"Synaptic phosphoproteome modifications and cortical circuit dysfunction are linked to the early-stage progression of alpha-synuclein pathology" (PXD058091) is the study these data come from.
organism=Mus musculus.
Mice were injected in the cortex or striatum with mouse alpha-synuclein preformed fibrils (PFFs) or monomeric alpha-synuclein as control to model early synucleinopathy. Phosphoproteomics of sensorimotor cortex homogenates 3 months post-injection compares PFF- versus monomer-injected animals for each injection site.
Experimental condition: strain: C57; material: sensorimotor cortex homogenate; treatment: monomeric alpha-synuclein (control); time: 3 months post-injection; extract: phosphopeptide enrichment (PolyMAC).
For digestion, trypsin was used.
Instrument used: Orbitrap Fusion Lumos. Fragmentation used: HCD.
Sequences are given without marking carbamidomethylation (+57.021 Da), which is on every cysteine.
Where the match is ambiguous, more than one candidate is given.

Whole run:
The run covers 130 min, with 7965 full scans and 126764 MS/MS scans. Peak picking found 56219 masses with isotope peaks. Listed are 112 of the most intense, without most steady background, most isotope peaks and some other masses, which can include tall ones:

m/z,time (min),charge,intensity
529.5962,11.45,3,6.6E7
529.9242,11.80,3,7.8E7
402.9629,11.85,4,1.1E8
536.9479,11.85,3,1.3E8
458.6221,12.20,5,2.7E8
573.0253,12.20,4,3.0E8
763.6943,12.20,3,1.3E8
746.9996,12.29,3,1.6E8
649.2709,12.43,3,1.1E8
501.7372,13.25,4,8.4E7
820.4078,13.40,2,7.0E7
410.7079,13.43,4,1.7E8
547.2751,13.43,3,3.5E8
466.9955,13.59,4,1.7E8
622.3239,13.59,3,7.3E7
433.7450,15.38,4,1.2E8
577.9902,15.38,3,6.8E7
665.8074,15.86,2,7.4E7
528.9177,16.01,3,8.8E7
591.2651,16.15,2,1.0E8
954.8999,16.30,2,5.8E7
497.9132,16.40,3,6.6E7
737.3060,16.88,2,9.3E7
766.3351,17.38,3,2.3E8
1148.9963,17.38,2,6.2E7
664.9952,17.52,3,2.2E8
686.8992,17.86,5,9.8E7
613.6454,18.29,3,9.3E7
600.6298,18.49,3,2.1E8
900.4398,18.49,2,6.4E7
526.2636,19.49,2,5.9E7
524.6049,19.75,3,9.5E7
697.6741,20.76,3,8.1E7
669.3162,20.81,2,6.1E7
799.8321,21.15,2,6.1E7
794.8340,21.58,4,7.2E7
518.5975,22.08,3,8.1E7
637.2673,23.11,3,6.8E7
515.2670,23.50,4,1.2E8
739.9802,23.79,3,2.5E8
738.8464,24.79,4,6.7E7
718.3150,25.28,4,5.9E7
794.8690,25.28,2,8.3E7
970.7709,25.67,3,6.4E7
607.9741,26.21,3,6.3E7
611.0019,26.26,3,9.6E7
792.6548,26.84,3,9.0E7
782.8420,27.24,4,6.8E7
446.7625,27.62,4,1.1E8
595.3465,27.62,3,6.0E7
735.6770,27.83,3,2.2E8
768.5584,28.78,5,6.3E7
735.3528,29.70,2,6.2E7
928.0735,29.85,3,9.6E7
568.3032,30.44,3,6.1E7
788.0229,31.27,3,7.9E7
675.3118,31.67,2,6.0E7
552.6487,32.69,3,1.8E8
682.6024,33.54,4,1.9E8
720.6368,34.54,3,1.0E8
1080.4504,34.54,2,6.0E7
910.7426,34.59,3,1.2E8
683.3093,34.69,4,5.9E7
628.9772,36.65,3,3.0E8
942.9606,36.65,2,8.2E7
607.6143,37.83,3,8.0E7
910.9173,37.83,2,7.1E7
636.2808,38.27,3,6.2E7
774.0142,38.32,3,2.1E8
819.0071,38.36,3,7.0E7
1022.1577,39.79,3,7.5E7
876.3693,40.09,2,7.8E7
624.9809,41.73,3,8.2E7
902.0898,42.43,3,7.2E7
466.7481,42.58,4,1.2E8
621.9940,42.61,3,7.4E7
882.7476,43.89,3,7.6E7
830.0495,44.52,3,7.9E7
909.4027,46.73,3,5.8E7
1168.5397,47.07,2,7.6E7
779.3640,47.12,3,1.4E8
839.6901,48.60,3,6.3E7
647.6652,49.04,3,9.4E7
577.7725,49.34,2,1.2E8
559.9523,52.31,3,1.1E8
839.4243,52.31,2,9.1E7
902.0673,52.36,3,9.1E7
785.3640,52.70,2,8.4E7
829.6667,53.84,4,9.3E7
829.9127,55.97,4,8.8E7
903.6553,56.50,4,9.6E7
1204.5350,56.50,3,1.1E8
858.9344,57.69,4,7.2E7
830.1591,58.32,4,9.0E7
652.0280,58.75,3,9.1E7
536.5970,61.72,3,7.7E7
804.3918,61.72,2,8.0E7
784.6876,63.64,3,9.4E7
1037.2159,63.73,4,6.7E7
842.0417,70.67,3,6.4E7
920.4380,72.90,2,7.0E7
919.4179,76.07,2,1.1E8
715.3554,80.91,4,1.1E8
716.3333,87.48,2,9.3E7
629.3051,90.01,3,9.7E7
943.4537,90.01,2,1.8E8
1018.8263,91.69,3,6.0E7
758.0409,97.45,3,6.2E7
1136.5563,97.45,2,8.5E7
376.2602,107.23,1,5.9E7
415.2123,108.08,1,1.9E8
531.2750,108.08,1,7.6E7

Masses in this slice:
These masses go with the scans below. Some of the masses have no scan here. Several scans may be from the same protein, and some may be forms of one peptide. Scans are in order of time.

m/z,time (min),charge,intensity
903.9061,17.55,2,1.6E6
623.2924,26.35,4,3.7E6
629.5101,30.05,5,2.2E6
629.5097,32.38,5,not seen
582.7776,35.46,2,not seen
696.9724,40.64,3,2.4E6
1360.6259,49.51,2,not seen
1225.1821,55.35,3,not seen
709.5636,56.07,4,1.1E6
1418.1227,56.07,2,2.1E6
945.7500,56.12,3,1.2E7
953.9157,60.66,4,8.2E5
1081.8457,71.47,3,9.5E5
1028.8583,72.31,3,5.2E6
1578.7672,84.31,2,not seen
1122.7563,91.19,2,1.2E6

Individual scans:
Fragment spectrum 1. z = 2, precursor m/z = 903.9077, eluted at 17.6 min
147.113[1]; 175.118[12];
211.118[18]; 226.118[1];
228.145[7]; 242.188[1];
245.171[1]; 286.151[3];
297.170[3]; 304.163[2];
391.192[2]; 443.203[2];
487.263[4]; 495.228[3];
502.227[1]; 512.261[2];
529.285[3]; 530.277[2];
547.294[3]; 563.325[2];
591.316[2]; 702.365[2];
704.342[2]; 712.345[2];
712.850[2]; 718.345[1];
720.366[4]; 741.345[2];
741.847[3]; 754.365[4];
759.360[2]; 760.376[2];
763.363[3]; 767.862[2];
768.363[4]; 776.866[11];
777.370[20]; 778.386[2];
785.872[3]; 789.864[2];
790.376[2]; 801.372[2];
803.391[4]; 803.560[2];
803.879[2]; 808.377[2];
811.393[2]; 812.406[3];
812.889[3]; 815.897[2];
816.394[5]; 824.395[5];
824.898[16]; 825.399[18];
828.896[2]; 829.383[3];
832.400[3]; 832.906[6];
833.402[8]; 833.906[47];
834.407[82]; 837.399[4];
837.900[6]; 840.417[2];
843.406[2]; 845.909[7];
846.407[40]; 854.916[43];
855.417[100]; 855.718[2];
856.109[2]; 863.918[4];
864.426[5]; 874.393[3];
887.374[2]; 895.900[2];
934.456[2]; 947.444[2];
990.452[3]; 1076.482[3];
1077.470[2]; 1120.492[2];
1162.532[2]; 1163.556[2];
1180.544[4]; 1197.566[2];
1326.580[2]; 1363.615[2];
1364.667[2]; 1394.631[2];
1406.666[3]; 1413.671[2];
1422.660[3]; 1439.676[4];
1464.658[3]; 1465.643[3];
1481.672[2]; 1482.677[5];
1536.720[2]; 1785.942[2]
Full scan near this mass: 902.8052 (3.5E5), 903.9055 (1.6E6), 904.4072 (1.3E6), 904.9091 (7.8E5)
First choice: ARSYIETETES[Phospho]RER, probability 0.65; else ARSYIET[Phospho]ETESRER, probability 0.25; else ARSYIETET[Phospho]ESRER, probability 0.05
From: Ankyrin-2 (Ank2, Q8C8R3)
Fragment matches for the first candidate:
  175.118 y1
  211.118 b2-NH3
  228.145 b2
  286.151 y2-H2O
  304.163 y2
  529.285 y4-H3PO4
  720.366 b6
  741.345 y12-H3PO4++
  741.847 y12-H3PO4++ isotope
  767.862 b13-H3PO4++
  854.916 precursor-H3PO4++
  1162.532 b10-H2O
  1180.544 b10
  1481.672 y12-H3PO4

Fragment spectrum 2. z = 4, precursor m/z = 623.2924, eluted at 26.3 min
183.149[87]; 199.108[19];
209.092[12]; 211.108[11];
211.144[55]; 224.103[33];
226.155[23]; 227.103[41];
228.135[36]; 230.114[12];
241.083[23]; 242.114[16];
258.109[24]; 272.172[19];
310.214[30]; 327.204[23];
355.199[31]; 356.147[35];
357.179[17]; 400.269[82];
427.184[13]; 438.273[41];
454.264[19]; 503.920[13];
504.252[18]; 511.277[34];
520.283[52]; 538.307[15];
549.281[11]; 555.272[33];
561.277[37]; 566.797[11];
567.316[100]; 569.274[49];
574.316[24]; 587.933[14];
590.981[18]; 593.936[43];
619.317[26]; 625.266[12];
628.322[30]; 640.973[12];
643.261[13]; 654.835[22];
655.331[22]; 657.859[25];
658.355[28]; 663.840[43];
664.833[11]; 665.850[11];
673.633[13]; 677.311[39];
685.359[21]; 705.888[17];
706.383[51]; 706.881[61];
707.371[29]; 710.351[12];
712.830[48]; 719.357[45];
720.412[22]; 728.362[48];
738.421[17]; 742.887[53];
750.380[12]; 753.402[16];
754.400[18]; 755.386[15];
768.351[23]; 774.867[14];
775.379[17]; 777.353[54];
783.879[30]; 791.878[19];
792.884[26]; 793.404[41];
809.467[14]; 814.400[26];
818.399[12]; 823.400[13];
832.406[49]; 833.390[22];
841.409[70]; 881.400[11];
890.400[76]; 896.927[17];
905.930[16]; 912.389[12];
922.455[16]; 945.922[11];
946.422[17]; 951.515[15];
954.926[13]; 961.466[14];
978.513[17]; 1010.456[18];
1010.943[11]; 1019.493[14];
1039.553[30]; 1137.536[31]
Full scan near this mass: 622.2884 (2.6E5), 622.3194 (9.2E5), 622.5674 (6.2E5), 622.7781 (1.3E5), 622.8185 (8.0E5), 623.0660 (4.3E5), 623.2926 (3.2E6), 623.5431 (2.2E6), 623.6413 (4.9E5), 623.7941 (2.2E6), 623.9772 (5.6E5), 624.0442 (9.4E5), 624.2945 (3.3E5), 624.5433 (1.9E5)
First choice: GSPIVQEPEEASEPKEESS[Phospho]PRK, probability 0.80; else GSPIVQEPEEASEPKEES[Phospho]SPRK, probability 0.20
From: Ankyrin-2 (Ank2, Q8C8R3)
Fragment matches for the first candidate:
  224.103 b3-H2O
  242.114 b3
  310.214 int(PIV)
  327.204 a4
  355.199 b4
  356.147 int(EPE)
  357.179 int(VQE)
  400.269 y3
  427.184 int(PEEA)
  438.273 int(PIVQ)
  454.264 b5
  520.283 y9-H3PO4++
  567.316 int(PIVQE)
  569.274 y9++
  593.936 y15+++
  628.322 y11-H3PO4++
  643.261 int(PEEASE)
  663.840 y12-H3PO4++
  677.311 y11++
  712.830 y12++
  728.362 y13-H3PO4++
  768.351 y13-H2O++
  777.353 y13++
  792.884 y14-H3PO4++
  841.409 y15-H3PO4++
  881.400 y15-H2O++
  890.400 y15++
  905.930 y16-H3PO4++
  912.389 y7
  945.922 y16-H2O++
  946.422 y16-H2O++ isotope
  954.926 y16++
  1019.493 y18-H3PO4++
  1039.553 y9-H3PO4

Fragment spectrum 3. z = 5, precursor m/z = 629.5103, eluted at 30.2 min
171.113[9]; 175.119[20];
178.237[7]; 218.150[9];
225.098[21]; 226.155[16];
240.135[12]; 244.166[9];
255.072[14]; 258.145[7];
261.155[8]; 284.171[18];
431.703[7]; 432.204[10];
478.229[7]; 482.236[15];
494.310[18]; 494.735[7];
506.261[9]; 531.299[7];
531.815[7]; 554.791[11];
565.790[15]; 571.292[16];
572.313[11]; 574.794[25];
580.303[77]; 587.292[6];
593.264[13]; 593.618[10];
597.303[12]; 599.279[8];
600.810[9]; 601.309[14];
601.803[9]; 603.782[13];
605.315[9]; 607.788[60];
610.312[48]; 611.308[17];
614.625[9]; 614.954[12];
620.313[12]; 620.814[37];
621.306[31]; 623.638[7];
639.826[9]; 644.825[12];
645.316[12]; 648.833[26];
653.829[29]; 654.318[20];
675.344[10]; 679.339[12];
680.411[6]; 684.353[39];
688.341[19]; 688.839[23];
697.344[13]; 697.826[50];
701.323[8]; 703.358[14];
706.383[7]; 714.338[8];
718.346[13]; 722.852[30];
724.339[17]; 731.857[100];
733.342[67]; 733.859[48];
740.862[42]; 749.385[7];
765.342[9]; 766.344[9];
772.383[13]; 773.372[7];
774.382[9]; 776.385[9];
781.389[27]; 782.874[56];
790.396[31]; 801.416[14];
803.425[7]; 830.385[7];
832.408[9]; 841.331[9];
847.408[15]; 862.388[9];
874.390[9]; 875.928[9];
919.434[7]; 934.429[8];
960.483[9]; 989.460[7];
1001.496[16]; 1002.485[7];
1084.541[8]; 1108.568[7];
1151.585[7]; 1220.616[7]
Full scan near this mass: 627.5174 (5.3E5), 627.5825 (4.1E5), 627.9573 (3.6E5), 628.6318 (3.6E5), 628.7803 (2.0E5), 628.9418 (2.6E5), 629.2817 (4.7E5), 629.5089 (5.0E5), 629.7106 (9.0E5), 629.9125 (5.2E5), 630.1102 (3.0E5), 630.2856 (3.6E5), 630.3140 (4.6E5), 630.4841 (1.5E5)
First choice: HSSPVGRPSVGSASSSVVASTSGSKEGS[Phospho]PLHK, probability 0.65; else HSSPVGRPSVGSASSSVVASTS[Phospho]GSKEGSPLHK, probability 0.10; else HSSPVGRPSVGSASSSVVASTSGS[Phospho]KEGSPLHK, probability 0.10
From: CAP-Gly domain-containing linker protein 2 (Clip2, Q9Z0H8)
Fragment matches for the first candidate:
  171.113 int(VA)
  225.098 b2
  240.135 int(KE-H2O)
  258.145 int(KE)
  284.171 y2
  494.310 y4
  554.791 y11-H3PO4++
  565.790 b12-H2O++
  574.794 b12++
  601.309 b13-H2O++
  601.803 b13-NH3++
  603.782 y11++
  605.315 y12-H3PO4++
  610.312 b13++
  644.825 b14-H2O++
  645.316 b14-NH3++
  648.833 y13-H3PO4++
  653.829 b14++
  684.353 y14-H3PO4++
  688.341 b15-H2O++
  688.839 b15-NH3++
  697.344 b15++
  697.826 y13++
  703.358 b7-H2O
  724.339 y14-H2O++
  731.857 b16-H2O++
  733.342 y14++
  740.862 b16++
  749.385 y7-H3PO4
  781.389 b17-H2O++
  782.874 y15++
  790.396 b17++
  832.408 y16++
  875.928 y17++
  919.434 y18++
  960.483 b21-H2O++
  989.460 y20-H2O++
  1108.568 y11-H3PO4

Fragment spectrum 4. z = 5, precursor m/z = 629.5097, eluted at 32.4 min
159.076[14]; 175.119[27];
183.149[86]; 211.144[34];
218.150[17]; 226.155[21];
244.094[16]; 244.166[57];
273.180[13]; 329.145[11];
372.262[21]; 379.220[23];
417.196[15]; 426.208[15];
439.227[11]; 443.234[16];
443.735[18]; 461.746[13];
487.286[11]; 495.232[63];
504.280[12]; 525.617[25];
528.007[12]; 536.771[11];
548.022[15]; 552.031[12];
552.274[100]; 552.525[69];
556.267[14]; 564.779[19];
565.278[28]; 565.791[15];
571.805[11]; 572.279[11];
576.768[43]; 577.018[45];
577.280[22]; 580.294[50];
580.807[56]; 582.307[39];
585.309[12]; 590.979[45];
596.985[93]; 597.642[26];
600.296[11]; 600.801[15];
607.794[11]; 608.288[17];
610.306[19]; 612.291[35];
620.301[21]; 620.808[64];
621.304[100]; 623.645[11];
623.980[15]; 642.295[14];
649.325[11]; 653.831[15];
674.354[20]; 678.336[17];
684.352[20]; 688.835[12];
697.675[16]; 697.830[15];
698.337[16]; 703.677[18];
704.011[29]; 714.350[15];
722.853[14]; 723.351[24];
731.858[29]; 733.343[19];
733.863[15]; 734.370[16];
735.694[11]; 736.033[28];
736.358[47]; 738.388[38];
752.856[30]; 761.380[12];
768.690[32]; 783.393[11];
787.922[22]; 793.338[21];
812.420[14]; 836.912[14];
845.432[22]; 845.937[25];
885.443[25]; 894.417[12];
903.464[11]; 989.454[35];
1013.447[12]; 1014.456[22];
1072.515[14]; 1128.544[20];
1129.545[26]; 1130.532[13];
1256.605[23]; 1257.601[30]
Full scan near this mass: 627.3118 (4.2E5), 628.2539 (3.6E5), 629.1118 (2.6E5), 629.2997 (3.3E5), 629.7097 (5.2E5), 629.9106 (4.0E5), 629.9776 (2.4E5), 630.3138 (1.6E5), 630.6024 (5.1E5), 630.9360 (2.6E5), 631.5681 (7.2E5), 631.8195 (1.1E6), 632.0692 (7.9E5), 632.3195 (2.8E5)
First choice: HSSPVGRPSVGSASSSVVASTSGSKEGS[Phospho]PLHK, probability 0.15; else HSS[Phospho]PVGRPSVGSASSSVVASTSGSKEGSPLHK, probability 0.15; else HS[Phospho]SPVGRPSVGSASSSVVASTSGSKEGSPLHK, probability 0.10; else another sequence or form, probability 0.60
From: CAP-Gly domain-containing linker protein 2 (Clip2, Q9Z0H8), if the peptide is right
Fragment matches for the first candidate:
  565.278 b6
  565.791 b12-H2O++
  610.306 b13++
  642.295 y19+++
  653.831 b14++
  684.352 y14-H3PO4++
  688.835 b15-NH3++
  697.830 y13++
  698.337 y13++ isotope
  731.858 b16-H2O++
  733.343 y14++
  989.454 y20-H2O++

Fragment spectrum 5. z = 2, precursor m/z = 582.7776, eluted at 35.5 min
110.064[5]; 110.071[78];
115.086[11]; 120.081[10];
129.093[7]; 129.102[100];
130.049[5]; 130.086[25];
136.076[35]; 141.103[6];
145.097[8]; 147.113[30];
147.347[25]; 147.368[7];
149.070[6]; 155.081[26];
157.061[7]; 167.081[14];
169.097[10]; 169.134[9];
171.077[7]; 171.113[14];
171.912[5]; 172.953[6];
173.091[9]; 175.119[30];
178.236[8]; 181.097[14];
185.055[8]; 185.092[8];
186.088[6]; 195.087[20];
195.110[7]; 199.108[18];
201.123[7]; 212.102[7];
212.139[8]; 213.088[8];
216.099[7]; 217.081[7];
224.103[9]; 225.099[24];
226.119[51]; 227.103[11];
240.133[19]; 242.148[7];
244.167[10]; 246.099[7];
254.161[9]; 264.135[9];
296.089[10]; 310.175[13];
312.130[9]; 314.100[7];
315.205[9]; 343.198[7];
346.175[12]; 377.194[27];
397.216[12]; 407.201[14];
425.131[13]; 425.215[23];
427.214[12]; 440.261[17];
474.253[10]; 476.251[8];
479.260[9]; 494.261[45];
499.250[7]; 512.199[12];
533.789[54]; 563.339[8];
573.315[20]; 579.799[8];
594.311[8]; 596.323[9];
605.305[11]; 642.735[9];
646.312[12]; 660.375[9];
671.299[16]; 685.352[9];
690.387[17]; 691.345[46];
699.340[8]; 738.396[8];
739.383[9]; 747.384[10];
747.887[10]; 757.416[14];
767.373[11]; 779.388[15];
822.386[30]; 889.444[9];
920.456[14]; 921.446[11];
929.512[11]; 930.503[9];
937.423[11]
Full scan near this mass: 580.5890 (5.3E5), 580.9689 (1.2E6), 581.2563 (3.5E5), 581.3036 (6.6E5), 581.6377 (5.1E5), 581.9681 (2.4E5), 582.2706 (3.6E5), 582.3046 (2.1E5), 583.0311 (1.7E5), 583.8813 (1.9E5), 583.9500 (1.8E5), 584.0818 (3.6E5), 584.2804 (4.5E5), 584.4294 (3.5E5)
First choice: HGS[Phospho]LPVPSYK, probability 0.99
From: CRK SH3-binding GNRP (Rapgef1, Q3UHC1)
Fragment matches:
  110.071 H immonium
  129.102 y1-H2O
  130.086 y1-NH3
  136.076 Y immonium
  147.113 y1
  195.087 b2
  310.175 y2
  377.194 b4-H3PO4
  397.216 y3
  474.253 b5-H3PO4
  476.251 y4-H2O
  494.261 y4
  533.789 precursor-H3PO4++
  573.315 b6-H3PO4
  671.299 b6
  690.387 y6
  920.456 b9-H3PO4
  929.512 y9-H3PO4

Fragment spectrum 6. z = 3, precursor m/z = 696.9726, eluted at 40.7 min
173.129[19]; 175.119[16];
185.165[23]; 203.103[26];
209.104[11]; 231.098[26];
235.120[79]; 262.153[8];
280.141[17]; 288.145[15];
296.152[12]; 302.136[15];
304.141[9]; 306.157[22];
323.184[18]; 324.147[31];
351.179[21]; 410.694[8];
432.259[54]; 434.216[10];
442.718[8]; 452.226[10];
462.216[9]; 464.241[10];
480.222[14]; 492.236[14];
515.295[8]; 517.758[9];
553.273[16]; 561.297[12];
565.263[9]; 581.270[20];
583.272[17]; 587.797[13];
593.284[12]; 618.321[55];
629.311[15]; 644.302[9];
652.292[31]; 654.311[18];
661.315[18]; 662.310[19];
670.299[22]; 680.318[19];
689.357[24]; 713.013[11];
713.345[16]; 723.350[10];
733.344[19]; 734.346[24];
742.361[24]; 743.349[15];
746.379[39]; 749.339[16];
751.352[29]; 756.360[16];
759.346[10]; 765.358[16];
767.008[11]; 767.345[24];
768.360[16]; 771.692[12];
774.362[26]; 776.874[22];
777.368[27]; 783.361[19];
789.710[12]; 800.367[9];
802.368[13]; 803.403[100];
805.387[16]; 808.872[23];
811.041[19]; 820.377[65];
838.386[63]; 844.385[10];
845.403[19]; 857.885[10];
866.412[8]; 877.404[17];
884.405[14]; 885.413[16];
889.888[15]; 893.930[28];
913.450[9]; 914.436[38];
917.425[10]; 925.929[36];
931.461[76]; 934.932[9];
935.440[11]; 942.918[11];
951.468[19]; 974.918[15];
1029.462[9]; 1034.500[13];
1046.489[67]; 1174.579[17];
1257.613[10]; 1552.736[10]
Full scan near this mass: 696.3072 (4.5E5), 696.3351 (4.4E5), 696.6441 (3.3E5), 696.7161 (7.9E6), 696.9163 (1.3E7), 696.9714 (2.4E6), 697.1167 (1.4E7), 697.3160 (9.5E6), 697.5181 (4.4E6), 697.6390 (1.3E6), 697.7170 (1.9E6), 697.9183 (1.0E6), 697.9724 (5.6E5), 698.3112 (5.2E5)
First choice: RM[Oxidation]AMGVSALTHSPSSSSIS[Phospho]S, probability 0.35; else RM[Oxidation]AMGVSALTHSPSSSS[Phospho]ISS, probability 0.25; else RMAM[Oxidation]GVSALTHSPSSSS[Phospho]ISS, probability 0.25; else another sequence or form, probability 0.15
From: CAP-Gly domain-containing linker protein 2 (Clip2, Q9Z0H8)
Fragment matches for the first candidate:
  304.141 b2
  410.694 b8++
  462.216 y5-H3PO4
  517.758 b10++
  644.302 b6-H2O
  662.310 b6
  713.345 b14-NH3++
  733.344 y8-H3PO4
  743.349 y16-H3PO4++
  749.339 b7
  756.360 b15-H2O++
  765.358 b15++
  800.367 b16-NH3++
  802.368 b8-H2O
  808.872 b16++
  820.377 b8
  844.385 y18-H3PO4++
  857.885 y17++
  1034.500 b10
  1552.736 b16-CH4SO

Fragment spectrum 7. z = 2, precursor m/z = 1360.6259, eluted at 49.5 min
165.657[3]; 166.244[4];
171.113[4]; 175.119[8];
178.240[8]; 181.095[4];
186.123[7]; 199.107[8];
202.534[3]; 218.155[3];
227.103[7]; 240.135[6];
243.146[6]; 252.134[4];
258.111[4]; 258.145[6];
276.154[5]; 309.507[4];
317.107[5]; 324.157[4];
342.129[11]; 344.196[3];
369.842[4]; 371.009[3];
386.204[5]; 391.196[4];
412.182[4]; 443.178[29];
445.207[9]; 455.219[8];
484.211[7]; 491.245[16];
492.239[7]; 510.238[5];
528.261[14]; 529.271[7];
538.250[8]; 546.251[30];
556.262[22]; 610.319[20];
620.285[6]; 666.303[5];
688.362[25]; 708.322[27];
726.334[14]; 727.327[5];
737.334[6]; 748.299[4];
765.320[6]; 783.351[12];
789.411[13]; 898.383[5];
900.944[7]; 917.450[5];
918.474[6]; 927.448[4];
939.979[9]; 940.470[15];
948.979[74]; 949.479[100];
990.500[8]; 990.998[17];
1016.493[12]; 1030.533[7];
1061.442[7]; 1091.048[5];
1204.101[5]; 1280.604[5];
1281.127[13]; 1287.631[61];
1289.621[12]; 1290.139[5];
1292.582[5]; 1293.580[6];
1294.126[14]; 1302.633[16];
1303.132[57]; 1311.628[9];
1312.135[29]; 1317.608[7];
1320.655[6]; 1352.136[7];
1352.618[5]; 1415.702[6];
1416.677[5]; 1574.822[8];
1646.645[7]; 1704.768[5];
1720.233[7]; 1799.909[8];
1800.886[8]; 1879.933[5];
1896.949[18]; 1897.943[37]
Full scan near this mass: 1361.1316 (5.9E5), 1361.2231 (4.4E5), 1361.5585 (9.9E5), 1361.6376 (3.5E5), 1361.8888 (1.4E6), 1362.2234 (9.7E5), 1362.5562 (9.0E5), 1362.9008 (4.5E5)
First choice: TPEDIST[Phospho]PPEGTKPCLQTPVTSER, probability 0.95
From: Ankyrin-2 (Ank2, Q8C8R3)
Fragment matches:
  171.113 a2
  175.119 y1
  181.095 b2-H2O
  199.107 b2
  324.157 int(PPE)
  342.129 int(PED)
  391.196 y3
  443.178 b4
  492.239 y4
  538.250 b5-H2O
  556.262 b5
  610.319 int(PPEGTK)
  688.362 y6
  726.334 b7-H3PO4
  789.411 y7
  939.979 y17-H2O++
  940.470 y17-NH3++
  948.979 y17++
  949.479 y17++ isotope
  990.500 y18-H3PO4++
  990.998 y18-H3PO4++ isotope
  1016.493 b19-H3PO4++
  1287.631 y11
  1799.909 y16
  1879.933 y17-NH3
  1896.949 y17
  1897.943 y17 isotope

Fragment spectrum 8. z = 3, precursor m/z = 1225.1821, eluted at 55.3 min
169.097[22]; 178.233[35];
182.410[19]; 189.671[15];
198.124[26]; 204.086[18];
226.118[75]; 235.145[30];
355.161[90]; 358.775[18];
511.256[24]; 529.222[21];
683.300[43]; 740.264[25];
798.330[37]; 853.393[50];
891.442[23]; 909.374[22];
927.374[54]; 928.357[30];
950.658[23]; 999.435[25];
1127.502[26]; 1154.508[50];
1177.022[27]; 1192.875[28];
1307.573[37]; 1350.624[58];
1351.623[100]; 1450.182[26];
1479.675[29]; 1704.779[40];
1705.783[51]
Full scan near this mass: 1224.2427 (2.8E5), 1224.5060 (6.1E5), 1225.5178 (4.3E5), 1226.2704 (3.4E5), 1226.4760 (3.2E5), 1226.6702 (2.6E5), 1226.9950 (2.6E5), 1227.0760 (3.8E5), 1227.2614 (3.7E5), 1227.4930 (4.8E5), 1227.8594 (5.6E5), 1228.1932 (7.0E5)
First choice: YVS[Phospho]SDGTEKEEVTM[Oxidation]QGMPQEPVNIEDGDNYSK selected as M+1, probability 0.30; else YVSS[Phospho]DGTEKEEVTM[Oxidation]QGMPQEPVNIEDGDNYSK selected as M+1, probability 0.30; else YVSSDGTEKEEVT[Phospho]M[Oxidation]QGMPQEPVNIEDGDNYSK selected as M+1, probability 0.15; else YVSSDGT[Phospho]EKEEVTM[Oxidation]QGMPQEPVNIEDGDNYSK selected as M+1, probability 0.15
From: Ankyrin-2 (Ank2, Q8C8R3)
Fragment matches for the first candidate:
  235.145 a2
  355.161 int(PQE)
  511.256 y4
  683.300 y6
  798.330 y7
  909.374 y8-H2O
  927.374 y8
  1154.508 y10
  1350.624 y12
  1351.623 y12 isotope
  1479.675 y13
  1704.779 y15
  1705.783 y15 isotope

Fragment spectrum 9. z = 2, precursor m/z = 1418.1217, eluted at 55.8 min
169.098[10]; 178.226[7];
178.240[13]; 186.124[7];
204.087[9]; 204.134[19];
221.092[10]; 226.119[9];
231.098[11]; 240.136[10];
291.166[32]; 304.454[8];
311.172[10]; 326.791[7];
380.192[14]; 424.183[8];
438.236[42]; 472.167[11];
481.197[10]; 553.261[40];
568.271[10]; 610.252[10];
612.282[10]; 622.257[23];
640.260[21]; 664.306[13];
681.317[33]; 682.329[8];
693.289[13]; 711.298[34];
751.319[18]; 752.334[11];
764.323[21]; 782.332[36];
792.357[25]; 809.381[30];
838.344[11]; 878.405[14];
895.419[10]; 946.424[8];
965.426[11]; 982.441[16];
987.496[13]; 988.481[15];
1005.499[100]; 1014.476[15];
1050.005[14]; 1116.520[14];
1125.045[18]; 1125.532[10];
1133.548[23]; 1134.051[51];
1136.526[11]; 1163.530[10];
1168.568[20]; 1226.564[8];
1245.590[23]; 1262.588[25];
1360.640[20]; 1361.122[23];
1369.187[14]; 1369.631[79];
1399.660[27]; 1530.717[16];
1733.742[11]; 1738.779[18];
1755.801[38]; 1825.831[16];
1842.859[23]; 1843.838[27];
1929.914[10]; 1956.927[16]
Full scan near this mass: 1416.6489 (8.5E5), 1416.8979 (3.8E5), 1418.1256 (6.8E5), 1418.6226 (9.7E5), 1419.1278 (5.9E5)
First choice: TEGDS[Phospho]PAAALSPQMHQEPVQQDFSGK, probability 0.90
From: Ankyrin-2 (Ank2, Q8C8R3)
Fragment matches:
  169.098 int(PA)
  186.124 y2-H2O
  204.134 y2
  226.119 int(PQ)
  231.098 b2
  240.136 int(PAA)
  291.166 y3
  311.172 int(PAAA)
  438.236 y4
  472.167 b5-H3PO4
  553.261 y5
  568.271 int(PVQQD)
  640.260 b7-H3PO4
  664.306 y6-NH3
  681.317 y6
  711.298 b8-H3PO4
  751.319 int(PQMHQE)
  782.332 b9-H3PO4
  792.357 y7-NH3
  809.381 y7
  878.405 y15++
  895.419 b10-H3PO4
  982.441 b11-H3PO4
  987.496 y9-H2O
  988.481 y9-NH3
  1005.499 y9
  1116.520 y10-H2O
  1125.045 y21-NH3++
  1133.548 y21++
  1134.051 y21++ isotope
  1245.590 y11-NH3
  1262.588 y11
  1399.660 y12
  1530.717 y13
  1738.779 y15-NH3
  1755.801 y15
  1825.831 y16-NH3
  1842.859 y16

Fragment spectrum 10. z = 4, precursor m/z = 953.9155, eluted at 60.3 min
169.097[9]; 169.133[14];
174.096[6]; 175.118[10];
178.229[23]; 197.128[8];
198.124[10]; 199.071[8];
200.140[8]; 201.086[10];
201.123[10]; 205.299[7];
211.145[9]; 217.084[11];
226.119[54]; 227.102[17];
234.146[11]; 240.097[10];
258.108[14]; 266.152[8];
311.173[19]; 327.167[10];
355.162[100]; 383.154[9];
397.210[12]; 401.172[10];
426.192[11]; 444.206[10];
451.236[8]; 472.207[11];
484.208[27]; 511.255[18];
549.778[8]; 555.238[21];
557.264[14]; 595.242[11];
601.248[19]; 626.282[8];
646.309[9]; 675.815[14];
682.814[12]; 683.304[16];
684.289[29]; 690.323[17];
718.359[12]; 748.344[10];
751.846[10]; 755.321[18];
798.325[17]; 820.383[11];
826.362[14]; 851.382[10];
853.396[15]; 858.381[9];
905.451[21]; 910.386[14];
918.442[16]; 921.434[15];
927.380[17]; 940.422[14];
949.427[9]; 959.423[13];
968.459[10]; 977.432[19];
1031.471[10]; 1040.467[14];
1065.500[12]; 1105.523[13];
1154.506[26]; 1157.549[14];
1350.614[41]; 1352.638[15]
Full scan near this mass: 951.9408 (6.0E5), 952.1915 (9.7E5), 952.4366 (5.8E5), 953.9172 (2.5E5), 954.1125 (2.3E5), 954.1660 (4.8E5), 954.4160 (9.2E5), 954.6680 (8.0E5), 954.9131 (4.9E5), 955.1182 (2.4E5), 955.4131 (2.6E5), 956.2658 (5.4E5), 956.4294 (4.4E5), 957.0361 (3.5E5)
First choice: RYVSS[Phospho]DGTEKEEVTMQGMPQEPVNIEDGDNYSK, probability 0.40; else RYVS[Phospho]SDGTEKEEVTMQGMPQEPVNIEDGDNYSK, probability 0.40; else RYVSSDGT[Phospho]EKEEVTMQGMPQEPVNIEDGDNYSK, probability 0.05
From: Ankyrin-2 (Ank2, Q8C8R3)
Fragment matches for the first candidate:
  201.123 b3-H2O++
  234.146 y2
  311.173 int(PVN)
  355.162 int(PQE)
  397.210 y3
  472.207 int(NIED)
  511.255 y4
  626.282 y5
  675.815 y12++
  683.304 y6
  690.323 b6-H3PO4
  798.325 y7
  927.380 y8
  940.422 b17-H3PO4++
  949.427 precursor-H2O++++
  977.432 b9-H3PO4
  1040.467 y9
  1105.523 b10-H3PO4
  1154.506 y10
  1350.614 y12

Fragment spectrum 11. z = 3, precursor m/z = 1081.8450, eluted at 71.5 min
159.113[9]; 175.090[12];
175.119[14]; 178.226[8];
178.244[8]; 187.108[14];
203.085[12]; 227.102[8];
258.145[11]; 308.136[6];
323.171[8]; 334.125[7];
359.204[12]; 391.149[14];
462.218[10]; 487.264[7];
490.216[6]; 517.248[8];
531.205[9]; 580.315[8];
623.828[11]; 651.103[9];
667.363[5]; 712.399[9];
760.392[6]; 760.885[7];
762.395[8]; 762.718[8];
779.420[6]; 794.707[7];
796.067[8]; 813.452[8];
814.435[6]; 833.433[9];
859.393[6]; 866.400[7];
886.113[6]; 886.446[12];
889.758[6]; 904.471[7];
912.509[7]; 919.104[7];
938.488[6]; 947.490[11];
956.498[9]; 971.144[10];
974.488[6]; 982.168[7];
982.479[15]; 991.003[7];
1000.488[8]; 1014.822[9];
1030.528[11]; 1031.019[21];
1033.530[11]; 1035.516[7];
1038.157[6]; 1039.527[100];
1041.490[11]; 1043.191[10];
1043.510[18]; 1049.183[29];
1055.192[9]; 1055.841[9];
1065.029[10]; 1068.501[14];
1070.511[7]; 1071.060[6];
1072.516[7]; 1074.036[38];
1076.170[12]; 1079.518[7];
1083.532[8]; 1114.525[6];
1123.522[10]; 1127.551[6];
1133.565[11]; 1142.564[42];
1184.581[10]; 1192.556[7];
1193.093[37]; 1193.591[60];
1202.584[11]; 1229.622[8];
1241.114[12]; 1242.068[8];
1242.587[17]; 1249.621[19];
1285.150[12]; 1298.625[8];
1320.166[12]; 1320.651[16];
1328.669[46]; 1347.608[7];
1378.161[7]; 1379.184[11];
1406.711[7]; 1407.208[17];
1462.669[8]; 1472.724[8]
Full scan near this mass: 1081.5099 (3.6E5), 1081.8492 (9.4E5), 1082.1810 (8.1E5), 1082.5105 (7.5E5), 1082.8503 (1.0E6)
First choice: MAMGVSALTHS[Phospho]PSSSSISSVSSVASSVGGRPSR, probability 0.95
From: CAP-Gly domain-containing linker protein 2 (Clip2, Q9Z0H8)
Fragment matches:
  159.113 int(VS-CO)
  175.090 a2
  175.119 y1
  187.108 int(VS)
  203.085 b2
  258.145 int(VSA)
  334.125 b3
  359.204 y3
  391.149 b4
  462.218 a5
  487.264 y10++
  490.216 b5
  580.315 y12++
  623.828 y13++
  760.392 y16++
  938.488 y20-H2O++
  947.490 y20++
  956.498 y10-NH3
  982.479 y21-NH3++
  991.003 y21++
  1030.528 y22-H2O++
  1031.019 y22-NH3++
  1038.157 y32+++
  1039.527 y22++
  1049.183 precursor-H3PO4+++
  1068.501 b11-H3PO4
  1074.036 y23-H3PO4++
  1076.170 precursor-NH3+++
  1114.525 y23-NH3++
  1142.564 y24-H3PO4++
  1193.093 y25-H3PO4++
  1193.591 y25-H3PO4++ isotope
  1229.622 y13-NH3
  1285.150 y27-H3PO4++
  1298.625 y26++
  1406.711 y30-H3PO4++
  1407.208 y30-H3PO4++ isotope

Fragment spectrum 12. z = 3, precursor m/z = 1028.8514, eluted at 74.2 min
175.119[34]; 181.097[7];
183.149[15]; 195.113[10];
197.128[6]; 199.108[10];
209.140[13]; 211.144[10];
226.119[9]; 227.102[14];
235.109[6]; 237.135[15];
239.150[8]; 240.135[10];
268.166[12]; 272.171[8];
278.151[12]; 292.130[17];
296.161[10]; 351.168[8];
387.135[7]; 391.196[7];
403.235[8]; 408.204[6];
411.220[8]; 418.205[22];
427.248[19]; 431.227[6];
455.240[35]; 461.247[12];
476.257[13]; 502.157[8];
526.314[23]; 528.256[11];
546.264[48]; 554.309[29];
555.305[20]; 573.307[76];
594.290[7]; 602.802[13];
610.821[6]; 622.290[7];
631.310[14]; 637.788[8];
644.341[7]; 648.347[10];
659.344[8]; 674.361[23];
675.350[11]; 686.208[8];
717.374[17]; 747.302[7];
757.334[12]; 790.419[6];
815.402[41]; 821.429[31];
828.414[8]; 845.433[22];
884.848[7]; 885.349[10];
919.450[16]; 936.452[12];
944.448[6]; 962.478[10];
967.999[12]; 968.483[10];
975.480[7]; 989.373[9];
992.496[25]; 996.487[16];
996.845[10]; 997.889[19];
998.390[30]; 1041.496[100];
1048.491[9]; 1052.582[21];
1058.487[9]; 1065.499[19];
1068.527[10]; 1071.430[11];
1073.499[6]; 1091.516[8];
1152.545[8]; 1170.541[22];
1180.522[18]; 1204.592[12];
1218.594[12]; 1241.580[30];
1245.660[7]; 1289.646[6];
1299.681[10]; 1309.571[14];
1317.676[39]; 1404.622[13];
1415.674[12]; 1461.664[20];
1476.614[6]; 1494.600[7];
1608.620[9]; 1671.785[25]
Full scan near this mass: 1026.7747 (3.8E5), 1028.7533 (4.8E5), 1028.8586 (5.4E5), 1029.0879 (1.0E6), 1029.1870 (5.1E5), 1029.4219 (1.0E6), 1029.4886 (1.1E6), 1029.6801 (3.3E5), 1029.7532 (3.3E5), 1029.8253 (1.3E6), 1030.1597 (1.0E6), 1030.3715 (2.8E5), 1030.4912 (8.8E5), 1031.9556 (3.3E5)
First choice: unassigned

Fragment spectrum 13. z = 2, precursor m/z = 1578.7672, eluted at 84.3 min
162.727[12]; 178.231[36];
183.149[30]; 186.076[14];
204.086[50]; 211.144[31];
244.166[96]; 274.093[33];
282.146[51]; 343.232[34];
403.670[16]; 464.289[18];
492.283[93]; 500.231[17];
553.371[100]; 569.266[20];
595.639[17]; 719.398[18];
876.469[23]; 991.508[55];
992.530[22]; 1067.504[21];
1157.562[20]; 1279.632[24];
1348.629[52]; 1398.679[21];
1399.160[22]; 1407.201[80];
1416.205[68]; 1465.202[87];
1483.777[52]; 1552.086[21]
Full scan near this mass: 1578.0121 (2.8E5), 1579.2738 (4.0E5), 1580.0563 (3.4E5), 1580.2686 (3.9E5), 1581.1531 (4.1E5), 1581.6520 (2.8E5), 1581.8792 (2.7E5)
First choice: VQPPSPLPSSIDSNSS[Phospho]PEEATQFQPIVPK, probability 0.35; else VQPPSPLPSSIDSNS[Phospho]SPEEATQFQPIVPK, probability 0.05; else VQPPS[Phospho]PLPSSIDSNSSPEEATQFQPIVPK, probability 0.05; else another sequence or form, probability 0.55
From: Ankyrin-2 (Ank2, Q8C8R3), if the peptide is right
Fragment matches for the first candidate:
  244.166 y2
  282.146 int(PPS)
  343.232 y3
  492.283 int(PPSPL)
  500.231 int(PSSID)
  553.371 y5
  719.398 b7
  1416.205 y27-H3PO4++
  1465.202 y27++
  1483.777 y13

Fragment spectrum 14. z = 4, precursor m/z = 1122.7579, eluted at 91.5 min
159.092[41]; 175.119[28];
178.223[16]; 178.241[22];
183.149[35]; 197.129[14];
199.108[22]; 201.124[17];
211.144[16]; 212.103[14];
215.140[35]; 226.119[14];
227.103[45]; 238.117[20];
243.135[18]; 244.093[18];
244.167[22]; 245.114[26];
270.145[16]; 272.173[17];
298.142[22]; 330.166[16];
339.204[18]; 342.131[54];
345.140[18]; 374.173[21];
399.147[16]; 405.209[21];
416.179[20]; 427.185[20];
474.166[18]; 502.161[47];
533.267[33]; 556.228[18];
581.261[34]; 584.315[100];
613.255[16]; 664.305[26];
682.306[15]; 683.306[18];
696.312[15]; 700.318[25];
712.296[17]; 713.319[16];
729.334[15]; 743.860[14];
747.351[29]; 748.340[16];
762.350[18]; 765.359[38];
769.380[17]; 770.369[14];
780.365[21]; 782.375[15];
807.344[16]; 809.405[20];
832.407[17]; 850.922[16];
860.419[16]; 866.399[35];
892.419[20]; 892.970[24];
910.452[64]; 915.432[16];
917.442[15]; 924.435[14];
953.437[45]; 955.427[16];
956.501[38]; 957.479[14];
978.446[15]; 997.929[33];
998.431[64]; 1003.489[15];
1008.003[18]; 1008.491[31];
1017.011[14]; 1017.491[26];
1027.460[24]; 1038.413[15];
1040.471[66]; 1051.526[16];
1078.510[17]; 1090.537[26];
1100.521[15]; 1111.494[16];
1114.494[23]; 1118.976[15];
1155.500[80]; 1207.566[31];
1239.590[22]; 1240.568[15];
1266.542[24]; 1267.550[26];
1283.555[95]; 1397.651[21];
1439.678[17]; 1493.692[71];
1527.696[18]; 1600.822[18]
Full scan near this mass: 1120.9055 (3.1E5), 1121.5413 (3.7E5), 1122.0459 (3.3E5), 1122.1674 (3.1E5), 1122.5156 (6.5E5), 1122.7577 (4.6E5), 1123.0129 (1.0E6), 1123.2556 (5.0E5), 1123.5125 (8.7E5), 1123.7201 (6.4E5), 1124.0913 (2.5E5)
First choice: EIAS[Phospho]PSSPVKVEVTITDQALESMPEDCPIQDSSTTMQTER selected as M+1, probability 0.45; else EIASPSS[Phospho]PVKVEVTITDQALESMPEDCPIQDSSTTMQTER selected as M+1, probability 0.30; else EIASPS[Phospho]SPVKVEVTITDQALESMPEDCPIQDSSTTMQTER selected as M+1, probability 0.10; else another sequence or form, probability 0.15
From: Ankyrin-2 (Ank2, Q8C8R3)
Fragment matches for the first candidate:
  175.119 y1
  215.140 a2
  243.135 b2
  330.166 int(EVT)
  339.204 int(PIQ)
  342.131 int(PED)
  345.140 int(TDQ)
  374.173 y6-H2O++
  405.209 y3
  416.179 int(TDQA)
  502.161 int(PEDC)
  533.267 y4
  664.305 y5
  712.296 int(PEDCPI)
  743.860 b14-H2O++
  747.351 y13++
  748.340 y6-NH3
  765.359 y6
  809.405 b15++
  850.922 b16-H2O++
  866.399 y7
  917.442 b17++
  953.437 y8
  997.929 y17++
  998.431 y17++ isotope
  1008.003 b19-H2O++
  1008.491 b19-NH3++
  1017.011 b19++
  1040.471 y9
  1155.500 y10
  1266.542 y11-NH3
  1267.550 y11-NH3 isotope
  1283.555 y11
  1493.692 y13

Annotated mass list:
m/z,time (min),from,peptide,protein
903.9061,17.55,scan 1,ARSYIETETES[Phospho]RER (site uncertain),Ank2
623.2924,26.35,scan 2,GSPIVQEPEEASEPKEESS[Phospho]PRK (site uncertain),Ank2
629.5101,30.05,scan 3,HSSPVGRPSVGSASSSVVASTSGSKEGS[Phospho]PLHK (site uncertain),Clip2
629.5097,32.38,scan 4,HSSPVGRPSVGSASSSVVASTSGSKEGS[Phospho]PLHK (only a guess),"Clip2, if the peptide is right"
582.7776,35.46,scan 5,HGS[Phospho]LPVPSYK,Rapgef1
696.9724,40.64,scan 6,RM[Oxidation]AMGVSALTHSPSSSSIS[Phospho]S (site uncertain),Clip2
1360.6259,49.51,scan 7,TPEDIST[Phospho]PPEGTKPCLQTPVTSER,Ank2
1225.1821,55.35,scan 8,YVS[Phospho]SDGTEKEEVTM[Oxidation]QGMPQEPVNIEDGDNYSK selected as M+1 (site uncertain),Ank2
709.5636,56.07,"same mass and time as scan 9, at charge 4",TEGDS[Phospho]PAAALSPQMHQEPVQQDFSGK,Ank2
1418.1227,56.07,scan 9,TEGDS[Phospho]PAAALSPQMHQEPVQQDFSGK,Ank2
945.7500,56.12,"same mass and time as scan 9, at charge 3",TEGDS[Phospho]PAAALSPQMHQEPVQQDFSGK,Ank2
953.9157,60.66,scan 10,RYVSS[Phospho]DGTEKEEVTMQGMPQEPVNIEDGDNYSK (site uncertain),Ank2
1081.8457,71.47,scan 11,MAMGVSALTHS[Phospho]PSSSSISSVSSVASSVGGRPSR,Clip2
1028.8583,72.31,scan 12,unknown,-
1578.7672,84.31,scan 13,VQPPSPLPSSIDSNSS[Phospho]PEEATQFQPIVPK (only a guess),"Ank2, if the peptide is right"
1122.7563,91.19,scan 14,EIAS[Phospho]PSSPVKVEVTITDQALESMPEDCPIQDSSTTMQTER selected as M+1 (site uncertain),Ank2

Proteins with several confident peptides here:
- Scans 1, 2, 7, 8, 9, 10 and 14: 7 peptides of Ankyrin-2 (Ank2, Q8C8R3). These scans cover residues 2821-2860, 3360-3373, 3682-3707, 3739-3784 and 3847-3879 of its 3898 residues. Scan 13 may belong here too.
- Scans 3, 6 and 11: 3 peptides of CAP-Gly domain-containing linker protein 2 (Clip2, Q9Z0H8). These scans cover residues 16-47 and 304-337 of its 1047 residues. Scan 4 may belong here too.